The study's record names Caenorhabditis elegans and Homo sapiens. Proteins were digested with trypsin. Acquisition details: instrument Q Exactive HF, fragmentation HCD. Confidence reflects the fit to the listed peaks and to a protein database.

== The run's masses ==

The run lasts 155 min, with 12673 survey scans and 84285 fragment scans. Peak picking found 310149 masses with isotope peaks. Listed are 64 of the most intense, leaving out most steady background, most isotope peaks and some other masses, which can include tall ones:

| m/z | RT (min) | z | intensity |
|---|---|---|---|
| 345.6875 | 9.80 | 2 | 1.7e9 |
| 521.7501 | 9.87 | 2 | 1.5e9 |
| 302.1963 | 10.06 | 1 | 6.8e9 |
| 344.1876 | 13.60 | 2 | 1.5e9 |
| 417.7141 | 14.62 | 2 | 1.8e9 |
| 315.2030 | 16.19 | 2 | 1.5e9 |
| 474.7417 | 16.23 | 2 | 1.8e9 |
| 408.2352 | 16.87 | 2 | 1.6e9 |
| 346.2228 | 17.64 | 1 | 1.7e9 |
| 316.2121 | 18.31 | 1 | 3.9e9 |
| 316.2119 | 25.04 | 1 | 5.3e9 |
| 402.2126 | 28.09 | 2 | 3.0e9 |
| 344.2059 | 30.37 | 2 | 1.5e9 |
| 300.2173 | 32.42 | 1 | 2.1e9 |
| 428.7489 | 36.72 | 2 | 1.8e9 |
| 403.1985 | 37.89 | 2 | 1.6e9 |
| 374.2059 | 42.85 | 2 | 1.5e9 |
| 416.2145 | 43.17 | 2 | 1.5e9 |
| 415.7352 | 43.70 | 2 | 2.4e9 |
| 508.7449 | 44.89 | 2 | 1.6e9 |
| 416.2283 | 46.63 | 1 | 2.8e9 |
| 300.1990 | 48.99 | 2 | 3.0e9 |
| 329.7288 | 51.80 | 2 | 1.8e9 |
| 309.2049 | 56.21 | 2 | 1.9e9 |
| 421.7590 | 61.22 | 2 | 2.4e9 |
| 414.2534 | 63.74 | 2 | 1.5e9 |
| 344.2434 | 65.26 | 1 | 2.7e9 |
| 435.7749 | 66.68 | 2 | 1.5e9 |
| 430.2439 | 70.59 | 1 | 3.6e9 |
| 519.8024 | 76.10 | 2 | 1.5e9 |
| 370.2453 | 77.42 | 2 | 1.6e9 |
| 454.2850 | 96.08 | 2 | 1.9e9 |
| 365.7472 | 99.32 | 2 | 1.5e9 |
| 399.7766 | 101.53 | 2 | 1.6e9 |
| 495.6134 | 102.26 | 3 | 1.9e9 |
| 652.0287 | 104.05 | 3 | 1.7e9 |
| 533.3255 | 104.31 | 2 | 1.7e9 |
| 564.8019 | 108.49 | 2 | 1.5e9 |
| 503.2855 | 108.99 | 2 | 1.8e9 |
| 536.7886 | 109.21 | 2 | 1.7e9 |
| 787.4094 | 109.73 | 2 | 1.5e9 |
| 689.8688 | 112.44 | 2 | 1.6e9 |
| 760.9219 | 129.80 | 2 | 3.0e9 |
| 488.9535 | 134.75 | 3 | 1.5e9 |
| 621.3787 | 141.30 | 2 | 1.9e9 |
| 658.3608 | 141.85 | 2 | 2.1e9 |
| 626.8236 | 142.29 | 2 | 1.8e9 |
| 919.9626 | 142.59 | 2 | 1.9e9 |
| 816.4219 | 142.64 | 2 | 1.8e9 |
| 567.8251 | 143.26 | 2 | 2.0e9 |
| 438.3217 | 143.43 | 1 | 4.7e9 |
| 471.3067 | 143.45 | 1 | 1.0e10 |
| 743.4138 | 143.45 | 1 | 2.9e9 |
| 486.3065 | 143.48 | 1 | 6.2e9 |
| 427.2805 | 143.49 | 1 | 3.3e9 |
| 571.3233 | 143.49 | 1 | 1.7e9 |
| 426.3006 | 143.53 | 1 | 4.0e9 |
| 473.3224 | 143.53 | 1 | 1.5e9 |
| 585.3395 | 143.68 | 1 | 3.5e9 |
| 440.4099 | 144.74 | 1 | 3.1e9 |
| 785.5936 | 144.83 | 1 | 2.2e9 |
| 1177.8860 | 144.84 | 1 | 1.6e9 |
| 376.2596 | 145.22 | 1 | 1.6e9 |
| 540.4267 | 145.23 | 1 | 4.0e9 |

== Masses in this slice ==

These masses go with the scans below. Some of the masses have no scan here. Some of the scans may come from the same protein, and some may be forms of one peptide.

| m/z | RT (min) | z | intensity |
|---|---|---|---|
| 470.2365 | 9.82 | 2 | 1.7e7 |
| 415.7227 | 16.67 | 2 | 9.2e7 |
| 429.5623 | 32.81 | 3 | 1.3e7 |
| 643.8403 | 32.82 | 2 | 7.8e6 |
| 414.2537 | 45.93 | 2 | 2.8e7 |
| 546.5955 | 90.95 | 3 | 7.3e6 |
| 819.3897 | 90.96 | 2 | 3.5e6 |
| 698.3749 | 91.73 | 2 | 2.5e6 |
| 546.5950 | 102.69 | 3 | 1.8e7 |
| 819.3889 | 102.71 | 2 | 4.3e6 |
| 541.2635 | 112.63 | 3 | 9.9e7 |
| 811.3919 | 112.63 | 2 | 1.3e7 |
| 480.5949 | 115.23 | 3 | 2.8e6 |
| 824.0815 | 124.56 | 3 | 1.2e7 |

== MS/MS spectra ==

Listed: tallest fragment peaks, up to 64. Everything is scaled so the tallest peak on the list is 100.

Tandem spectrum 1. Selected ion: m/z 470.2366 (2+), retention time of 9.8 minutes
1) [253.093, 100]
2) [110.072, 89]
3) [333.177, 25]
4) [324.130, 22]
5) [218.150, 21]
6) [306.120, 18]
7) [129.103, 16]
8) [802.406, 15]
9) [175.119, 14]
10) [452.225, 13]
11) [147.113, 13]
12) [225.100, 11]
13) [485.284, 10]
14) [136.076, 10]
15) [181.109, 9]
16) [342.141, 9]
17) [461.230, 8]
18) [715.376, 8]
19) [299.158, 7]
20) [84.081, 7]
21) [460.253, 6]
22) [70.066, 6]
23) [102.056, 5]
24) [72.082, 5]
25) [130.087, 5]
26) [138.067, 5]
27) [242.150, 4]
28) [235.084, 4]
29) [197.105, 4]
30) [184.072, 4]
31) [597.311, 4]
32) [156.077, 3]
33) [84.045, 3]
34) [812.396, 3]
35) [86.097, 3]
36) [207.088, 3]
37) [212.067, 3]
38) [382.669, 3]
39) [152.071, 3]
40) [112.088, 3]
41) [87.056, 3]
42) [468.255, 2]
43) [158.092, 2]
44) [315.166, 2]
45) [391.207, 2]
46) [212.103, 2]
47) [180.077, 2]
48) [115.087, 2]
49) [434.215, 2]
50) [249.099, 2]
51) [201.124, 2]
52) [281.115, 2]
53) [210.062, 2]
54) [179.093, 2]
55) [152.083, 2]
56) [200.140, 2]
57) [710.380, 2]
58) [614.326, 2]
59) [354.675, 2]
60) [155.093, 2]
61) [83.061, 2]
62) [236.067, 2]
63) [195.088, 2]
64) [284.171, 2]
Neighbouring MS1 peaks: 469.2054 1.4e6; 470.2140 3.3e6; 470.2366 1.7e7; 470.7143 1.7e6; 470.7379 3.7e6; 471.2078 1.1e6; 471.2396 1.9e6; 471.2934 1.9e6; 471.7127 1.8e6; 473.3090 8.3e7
Interpretation: HSTEPNVR
Estimated probability: 0.99
Ion assignments: 70.066 [imm. P] | 72.082 [imm. V] | 84.045 [imm. E-H2O] | 87.056 [imm. N] | 102.056 [imm. E] | 110.072 [imm. H] | 112.088 [imm. R-NH3] | 158.092 [y1-NH3] | 175.119 [y1] | 197.105 [a2] | 207.088 [b2-H2O] | 225.100 [b2] | 461.230 [precursor-H2O++] | 468.255 [y4-NH3] | 485.284 [y4] | 614.326 [y5] | 715.376 [y6] | 802.406 [y7]

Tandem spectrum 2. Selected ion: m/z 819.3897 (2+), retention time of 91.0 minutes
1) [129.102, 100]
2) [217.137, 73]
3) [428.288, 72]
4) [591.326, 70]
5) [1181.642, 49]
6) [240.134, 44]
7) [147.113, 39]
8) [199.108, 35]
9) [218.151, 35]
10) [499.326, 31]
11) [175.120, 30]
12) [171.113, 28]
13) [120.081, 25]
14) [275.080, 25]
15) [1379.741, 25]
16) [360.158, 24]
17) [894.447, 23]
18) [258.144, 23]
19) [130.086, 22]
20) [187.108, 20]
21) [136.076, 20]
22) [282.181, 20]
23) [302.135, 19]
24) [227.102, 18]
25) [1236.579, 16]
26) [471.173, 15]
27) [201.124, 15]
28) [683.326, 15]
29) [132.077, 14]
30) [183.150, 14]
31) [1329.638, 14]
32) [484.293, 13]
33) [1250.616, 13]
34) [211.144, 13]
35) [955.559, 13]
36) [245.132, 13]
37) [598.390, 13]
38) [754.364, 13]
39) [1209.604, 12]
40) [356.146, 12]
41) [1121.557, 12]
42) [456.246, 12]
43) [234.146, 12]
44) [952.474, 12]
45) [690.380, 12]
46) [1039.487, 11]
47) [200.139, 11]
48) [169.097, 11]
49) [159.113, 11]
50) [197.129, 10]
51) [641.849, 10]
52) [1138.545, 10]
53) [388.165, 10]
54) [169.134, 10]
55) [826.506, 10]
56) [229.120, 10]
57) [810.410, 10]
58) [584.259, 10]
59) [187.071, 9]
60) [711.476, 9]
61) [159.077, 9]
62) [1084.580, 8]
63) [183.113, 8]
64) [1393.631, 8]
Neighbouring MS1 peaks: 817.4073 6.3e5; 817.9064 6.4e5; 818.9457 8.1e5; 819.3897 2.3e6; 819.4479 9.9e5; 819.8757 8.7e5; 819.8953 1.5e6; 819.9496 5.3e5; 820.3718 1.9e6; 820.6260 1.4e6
Interpretation: MIDASNFM[Oxidation]VEHLSK
Estimated probability: 0.90
Ion assignments: 120.081 [imm. F] | 129.102 [y1-H2O] | 130.086 [y1-NH3] | 147.113 [y1] | 217.137 [a2] | 234.146 [y2] | 245.132 [b2] | 360.158 [b3] | 484.293 [y4] | 1329.638 [y12-CH4SO] | 1393.631 [y12]
Likely also present: KEPTPEEDLVAPLAK [z=2] - 218.151 [y2] | 258.144 [b2] | 428.288 [y4] | 456.246 [b4] | 499.326 [y5] | 598.390 [y6] | 711.476 [y7] | 826.506 [y8] | 1181.642 [y11] | 1209.604 [b11] | 1379.741 [y13]

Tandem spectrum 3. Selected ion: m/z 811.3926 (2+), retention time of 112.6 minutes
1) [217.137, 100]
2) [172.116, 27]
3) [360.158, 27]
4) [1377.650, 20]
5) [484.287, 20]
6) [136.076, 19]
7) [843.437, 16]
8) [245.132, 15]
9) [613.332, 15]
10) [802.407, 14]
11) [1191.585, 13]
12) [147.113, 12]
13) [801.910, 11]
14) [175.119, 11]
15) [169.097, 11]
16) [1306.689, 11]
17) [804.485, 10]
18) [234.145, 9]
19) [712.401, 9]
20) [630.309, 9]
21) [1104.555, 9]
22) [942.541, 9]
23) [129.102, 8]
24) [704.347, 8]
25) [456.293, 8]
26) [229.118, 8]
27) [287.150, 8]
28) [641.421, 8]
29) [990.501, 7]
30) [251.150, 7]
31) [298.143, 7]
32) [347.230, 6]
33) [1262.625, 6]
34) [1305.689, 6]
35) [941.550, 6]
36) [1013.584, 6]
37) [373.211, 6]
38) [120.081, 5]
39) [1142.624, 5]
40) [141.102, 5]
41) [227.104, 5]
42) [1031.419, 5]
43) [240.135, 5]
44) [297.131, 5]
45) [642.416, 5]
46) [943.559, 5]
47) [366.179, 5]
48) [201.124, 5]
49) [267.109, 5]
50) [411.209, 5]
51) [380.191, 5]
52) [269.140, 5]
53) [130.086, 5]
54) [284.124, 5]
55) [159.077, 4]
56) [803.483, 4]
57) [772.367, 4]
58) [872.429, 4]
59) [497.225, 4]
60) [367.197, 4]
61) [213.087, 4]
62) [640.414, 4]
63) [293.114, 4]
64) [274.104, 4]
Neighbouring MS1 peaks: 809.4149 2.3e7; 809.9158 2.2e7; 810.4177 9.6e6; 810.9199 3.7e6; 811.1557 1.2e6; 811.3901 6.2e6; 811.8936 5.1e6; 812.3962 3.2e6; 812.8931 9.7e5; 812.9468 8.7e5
Against scan 2, this peptide measures about 15.99 Da lighter. Shared peaks include scan 2's b2, b3, y1, y2 and y4. Moved by the same mass: that scan's y12 to 1377.650.
Interpretation: MIDASNFMVEHLSK
Estimated probability: 0.99
Ion assignments: 120.081 [imm. F] | 129.102 [y1-H2O] | 130.086 [y1-NH3] | 147.113 [y1] | 159.077 [int(AS)] | 201.124 [int(LS)] | 217.137 [a2] | 229.118 [int(ID)] | 234.145 [y2] | 245.132 [b2] | 251.150 [int(HL)] | 267.109 [int(EH)] | 274.104 [int(DAS)] | 347.230 [y3] | 360.158 [b3] | 366.179 [int(VEH)] | 380.191 [int(EHL)] | 484.287 [y4] | 613.332 [y5] | 712.401 [y6] | 843.437 [y7] | 990.501 [y8] | 1104.555 [y9] | 1191.585 [y10] | 1262.625 [y11] | 1377.650 [y12]

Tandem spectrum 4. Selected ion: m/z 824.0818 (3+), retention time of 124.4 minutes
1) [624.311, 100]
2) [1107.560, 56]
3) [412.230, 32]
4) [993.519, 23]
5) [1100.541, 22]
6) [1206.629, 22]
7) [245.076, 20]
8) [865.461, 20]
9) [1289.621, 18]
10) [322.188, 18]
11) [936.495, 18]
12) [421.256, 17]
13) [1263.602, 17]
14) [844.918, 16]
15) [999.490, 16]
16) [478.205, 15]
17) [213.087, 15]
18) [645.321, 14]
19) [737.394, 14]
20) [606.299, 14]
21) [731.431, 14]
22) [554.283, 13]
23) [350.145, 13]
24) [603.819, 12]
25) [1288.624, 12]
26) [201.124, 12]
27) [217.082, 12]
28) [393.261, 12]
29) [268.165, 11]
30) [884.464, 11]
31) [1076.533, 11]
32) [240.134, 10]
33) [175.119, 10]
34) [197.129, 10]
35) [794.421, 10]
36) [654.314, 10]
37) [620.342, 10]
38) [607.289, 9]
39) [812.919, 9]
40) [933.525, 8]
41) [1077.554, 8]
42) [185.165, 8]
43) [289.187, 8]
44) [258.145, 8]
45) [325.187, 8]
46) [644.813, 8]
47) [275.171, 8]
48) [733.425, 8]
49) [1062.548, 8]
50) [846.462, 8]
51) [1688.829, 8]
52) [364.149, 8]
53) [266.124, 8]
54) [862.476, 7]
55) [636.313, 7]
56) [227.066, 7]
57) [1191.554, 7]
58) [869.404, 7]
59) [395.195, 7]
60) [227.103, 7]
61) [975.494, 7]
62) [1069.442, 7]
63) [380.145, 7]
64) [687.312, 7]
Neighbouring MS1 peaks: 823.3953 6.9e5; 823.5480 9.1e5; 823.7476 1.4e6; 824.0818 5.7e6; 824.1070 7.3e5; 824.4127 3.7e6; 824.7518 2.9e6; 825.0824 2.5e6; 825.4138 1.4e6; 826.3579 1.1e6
Interpretation: APVQEEKPPAEMTEAEIAM[Oxidation]LAAK
Estimated probability: 0.90
Ion assignments: 201.124 [y2-NH3] | 268.165 [b3] | 289.187 [y3] | 620.342 [y6] | 645.321 [b12-H2O++] | 654.314 [b6] | 733.425 [y7] | 812.919 [y16-CH4SO++] | 844.918 [y16++] | 862.476 [y8] | 869.404 [b16++] | 933.525 [y9] | 1062.548 [y10] | 1289.621 [b12-H2O] | 1688.829 [y16]
Likely also present: VLAHPEFAAGNVYTDFIPDHQK [z=3] - 275.171 [y2] | 412.230 [y3] | 421.256 [b4] | 624.311 [y5] | 737.394 [y6] | 794.421 [b7] | 865.461 [b8] | 884.464 [y7] | 936.495 [b9] | 993.519 [b10] | 999.490 [y8] | 1100.541 [y9] | 1107.560 [b11] | 1206.629 [b12] | 1263.602 [y10]

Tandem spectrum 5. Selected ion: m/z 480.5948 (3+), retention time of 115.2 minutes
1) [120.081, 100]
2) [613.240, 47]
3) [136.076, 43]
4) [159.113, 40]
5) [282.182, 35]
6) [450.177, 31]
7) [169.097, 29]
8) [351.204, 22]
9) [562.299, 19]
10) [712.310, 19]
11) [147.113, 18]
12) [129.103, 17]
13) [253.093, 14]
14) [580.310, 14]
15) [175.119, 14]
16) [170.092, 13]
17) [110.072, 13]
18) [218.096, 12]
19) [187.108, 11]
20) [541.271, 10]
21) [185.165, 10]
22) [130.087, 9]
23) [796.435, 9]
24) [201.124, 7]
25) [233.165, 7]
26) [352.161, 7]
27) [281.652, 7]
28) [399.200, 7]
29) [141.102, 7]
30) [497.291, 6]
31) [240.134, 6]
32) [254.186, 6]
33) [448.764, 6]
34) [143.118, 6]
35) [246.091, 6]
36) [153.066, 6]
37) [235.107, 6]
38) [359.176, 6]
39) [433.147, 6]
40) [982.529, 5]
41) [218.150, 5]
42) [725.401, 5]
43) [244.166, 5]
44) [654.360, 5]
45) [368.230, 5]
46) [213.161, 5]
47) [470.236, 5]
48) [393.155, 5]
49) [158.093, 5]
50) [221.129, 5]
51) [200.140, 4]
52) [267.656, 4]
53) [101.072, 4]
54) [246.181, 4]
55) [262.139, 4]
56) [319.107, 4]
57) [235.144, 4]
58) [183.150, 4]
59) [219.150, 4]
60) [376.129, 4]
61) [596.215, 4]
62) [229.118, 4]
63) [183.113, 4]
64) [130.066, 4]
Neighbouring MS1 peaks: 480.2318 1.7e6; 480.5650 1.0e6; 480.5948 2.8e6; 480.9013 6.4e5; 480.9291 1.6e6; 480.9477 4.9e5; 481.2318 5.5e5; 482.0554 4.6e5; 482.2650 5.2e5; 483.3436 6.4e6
Interpretation: NMLVSVAALAAHDK
Estimated probability: 0.90
Ion assignments: 110.072 [imm. H] | 129.103 [y1-H2O] | 130.087 [y1-NH3] | 147.113 [y1] | 218.096 [a2] | 246.091 [b2] | 262.139 [y2] | 359.176 [b3] | 399.200 [y3] | 470.236 [y4] | 541.271 [y5] | 654.360 [y6] | 725.401 [y7] | 796.435 [y8] | 982.529 [y10]

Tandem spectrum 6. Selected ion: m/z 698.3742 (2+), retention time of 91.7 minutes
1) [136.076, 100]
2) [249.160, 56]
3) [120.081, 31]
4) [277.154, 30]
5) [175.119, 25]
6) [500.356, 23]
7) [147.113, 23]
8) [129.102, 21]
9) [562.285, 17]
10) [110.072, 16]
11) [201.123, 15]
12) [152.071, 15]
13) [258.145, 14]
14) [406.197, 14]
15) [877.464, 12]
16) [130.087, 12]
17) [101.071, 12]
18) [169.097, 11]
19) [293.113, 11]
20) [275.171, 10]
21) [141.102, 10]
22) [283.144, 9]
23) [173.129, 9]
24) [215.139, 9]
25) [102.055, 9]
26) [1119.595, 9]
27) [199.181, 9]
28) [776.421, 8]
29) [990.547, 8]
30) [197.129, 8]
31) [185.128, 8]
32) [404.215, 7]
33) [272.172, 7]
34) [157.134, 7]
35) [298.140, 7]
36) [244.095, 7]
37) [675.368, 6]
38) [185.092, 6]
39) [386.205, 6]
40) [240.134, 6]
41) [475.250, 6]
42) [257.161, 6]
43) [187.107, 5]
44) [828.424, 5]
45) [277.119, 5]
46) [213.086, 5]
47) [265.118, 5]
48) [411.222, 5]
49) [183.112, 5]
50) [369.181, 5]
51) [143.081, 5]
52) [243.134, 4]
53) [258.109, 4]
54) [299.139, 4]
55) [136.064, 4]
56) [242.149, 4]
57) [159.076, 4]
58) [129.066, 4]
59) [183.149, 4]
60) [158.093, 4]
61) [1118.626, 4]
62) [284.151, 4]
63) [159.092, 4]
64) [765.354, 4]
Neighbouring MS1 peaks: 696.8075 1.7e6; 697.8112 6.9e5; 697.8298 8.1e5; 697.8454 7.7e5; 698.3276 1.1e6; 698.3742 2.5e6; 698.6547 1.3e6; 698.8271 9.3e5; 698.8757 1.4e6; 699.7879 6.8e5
Interpretation: LYELTTISAEQK
Estimated probability: 0.99
Ion assignments: 101.071 [imm. Q] | 102.055 [imm. E] | 129.102 [y1-H2O] | 130.087 [y1-NH3] | 136.076 [imm. Y] | 147.113 [y1] | 159.076 [int(SA)] | 173.129 [int(IS-CO)] | 183.112 [int(IS-H2O)] | 197.129 [int(LT-H2O)] | 201.123 [int(IS)] | 215.139 [int(LT)] | 243.134 [int(EL)] | 249.160 [a2] | 257.161 [y2-H2O] | 258.109 [int(EQ)] | 258.145 [y2-NH3] | 265.118 [int(YE-CO)] | 275.171 [y2] | 277.154 [b2] | 293.113 [int(YE)] | 386.205 [y3-H2O] | 404.215 [y3] | 406.197 [b3] | 475.250 [y4] | 562.285 [y5] | 675.368 [y6] | 776.421 [y7] | 877.464 [y8] | 990.547 [y9] | 1119.595 [y10]

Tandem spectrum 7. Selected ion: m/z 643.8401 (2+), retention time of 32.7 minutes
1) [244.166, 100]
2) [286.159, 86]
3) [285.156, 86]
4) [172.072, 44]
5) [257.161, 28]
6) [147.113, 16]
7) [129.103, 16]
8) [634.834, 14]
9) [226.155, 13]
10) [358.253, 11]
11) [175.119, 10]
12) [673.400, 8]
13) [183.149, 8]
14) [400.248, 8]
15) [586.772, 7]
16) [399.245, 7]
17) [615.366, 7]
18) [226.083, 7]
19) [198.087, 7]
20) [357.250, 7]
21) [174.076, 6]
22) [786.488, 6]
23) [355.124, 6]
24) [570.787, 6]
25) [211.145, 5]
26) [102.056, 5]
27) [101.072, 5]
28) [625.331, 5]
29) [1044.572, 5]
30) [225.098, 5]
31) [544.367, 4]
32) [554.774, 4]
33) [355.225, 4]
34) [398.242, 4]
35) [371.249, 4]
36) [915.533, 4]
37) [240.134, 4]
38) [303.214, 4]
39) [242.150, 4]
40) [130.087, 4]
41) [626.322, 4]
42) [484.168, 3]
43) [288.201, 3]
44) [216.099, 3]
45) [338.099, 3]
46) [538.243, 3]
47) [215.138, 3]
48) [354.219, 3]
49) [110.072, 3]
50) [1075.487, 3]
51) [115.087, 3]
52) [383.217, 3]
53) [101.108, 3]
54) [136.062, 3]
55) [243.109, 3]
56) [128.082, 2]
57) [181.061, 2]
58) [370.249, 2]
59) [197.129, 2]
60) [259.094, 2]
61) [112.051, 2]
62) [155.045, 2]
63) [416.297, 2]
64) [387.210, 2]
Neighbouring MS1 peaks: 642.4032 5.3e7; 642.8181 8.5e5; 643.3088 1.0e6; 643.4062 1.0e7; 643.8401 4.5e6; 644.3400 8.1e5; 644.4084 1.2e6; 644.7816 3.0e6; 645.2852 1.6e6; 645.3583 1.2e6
Interpretation: QNEELEQIRK
Estimated probability: 0.99
Ion assignments: 101.072 [a1] | 101.108 [imm. K] | 102.056 [imm. E] | 129.103 [y1-H2O] | 130.087 [y1-NH3] | 147.113 [y1] | 225.098 [b2-H2O] | 226.083 [b2-NH3] | 243.109 [b2] | 303.214 [y2] | 355.124 [b3-NH3] | 416.297 [y3] | 484.168 [b4-NH3] | 570.787 [b9++] | 634.834 [precursor-H2O++] | 673.400 [y5] | 786.488 [y6] | 915.533 [y7] | 1044.572 [y8]

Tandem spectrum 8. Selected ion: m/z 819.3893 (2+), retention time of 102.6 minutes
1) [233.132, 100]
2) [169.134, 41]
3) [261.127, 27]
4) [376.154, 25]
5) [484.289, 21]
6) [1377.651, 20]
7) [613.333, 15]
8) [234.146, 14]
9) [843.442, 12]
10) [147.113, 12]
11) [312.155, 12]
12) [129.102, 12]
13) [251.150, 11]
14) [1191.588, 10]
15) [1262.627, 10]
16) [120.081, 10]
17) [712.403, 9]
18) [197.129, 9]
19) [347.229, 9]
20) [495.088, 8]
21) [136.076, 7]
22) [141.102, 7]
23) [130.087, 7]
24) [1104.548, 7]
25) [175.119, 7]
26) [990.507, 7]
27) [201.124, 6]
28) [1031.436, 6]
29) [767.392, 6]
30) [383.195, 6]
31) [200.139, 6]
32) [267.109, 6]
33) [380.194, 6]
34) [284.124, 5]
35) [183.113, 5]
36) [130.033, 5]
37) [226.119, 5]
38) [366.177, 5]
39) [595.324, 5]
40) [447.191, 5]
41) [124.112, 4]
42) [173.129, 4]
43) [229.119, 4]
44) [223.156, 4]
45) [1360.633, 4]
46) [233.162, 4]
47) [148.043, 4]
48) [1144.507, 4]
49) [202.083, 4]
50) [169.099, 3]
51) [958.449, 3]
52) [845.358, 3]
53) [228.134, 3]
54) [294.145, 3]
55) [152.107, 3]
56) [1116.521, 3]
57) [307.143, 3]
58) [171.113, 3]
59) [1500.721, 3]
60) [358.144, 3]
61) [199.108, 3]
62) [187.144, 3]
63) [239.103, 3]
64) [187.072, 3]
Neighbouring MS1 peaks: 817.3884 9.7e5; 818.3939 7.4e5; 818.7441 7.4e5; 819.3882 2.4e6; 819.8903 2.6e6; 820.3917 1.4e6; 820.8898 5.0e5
Same precursor as scan 2, but 12 min later. A modification may sit on another residue here, which would move the fragments between the two sites. Shared peaks include scan 2's y1, y2 and y4.
Interpretation: M[Oxidation]IDASNFMVEHLSK
Estimated probability: 0.99
Ion assignments: 120.081 [imm. F] | 129.102 [y1-H2O] | 130.087 [y1-NH3] | 147.113 [y1] | 173.129 [int(LS-CO)] | 183.113 [int(LS-H2O)] | 187.072 [int(DA)] | 197.129 [b2-CH4SO] | 201.124 [int(LS)] | 202.083 [int(SN)] | 223.156 [int(HL-CO)] | 229.119 [int(ID)] | 233.132 [a2] | 234.146 [y2] | 251.150 [int(HL)] | 261.127 [b2] | 267.109 [int(EH)] | 312.155 [b3-CH4SO] | 347.229 [y3] | 358.144 [b3-H2O] | 366.177 [int(VEH)] | 376.154 [b3] | 380.194 [int(EHL)] | 383.195 [b4-CH4SO] | 447.191 [b4] | 484.289 [y4] | 595.324 [y5-H2O] | 613.333 [y5] | 712.403 [y6] | 843.442 [y7] | 990.507 [y8] | 1104.548 [y9] | 1191.588 [y10] | 1262.627 [y11] | 1360.633 [y12-NH3] | 1377.651 [y12]

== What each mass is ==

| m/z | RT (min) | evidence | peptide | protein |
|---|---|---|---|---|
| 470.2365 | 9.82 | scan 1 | HSTEPNVR | ttll-12 |
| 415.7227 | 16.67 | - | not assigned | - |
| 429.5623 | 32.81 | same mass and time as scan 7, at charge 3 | QNEELEQIRK | mup-2 |
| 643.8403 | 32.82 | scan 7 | QNEELEQIRK | mup-2 |
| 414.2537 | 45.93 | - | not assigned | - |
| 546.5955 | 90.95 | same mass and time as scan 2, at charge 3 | MIDASNFM[Oxidation]VEHLSK | ddp-1 |
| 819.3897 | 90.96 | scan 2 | MIDASNFM[Oxidation]VEHLSK | ddp-1 |
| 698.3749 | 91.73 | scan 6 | LYELTTISAEQK | Ribosomal RNA-processing protein 12-like conserved domain-containing protein (Q965N8) |
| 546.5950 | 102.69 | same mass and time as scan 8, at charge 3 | M[Oxidation]IDASNFMVEHLSK | ddp-1 |
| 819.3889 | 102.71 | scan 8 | M[Oxidation]IDASNFMVEHLSK | ddp-1 |
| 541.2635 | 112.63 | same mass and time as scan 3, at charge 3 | MIDASNFMVEHLSK | ddp-1 |
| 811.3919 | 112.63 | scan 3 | MIDASNFMVEHLSK | ddp-1 |
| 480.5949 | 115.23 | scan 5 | NMLVSVAALAAHDK | Ribosomal RNA-processing protein 12-like conserved domain-containing protein (Q965N8) |
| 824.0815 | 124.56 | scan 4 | APVQEEKPPAEMTEAEIAM[Oxidation]LAAK | mup-2 |

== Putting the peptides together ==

- Scans 4 and 7: 2 peptides of Troponin T (mup-2, Q27371). These scans cover residues 49-71 and 346-355 of its 405 residues.
- Scans 5 and 6: 2 peptides of Ribosomal RNA-processing protein 12-like conserved domain-containing protein (CELE_Y46E12BL.2, Q965N8). These scans cover residues 236-249 and 909-920 of its 1334 residues.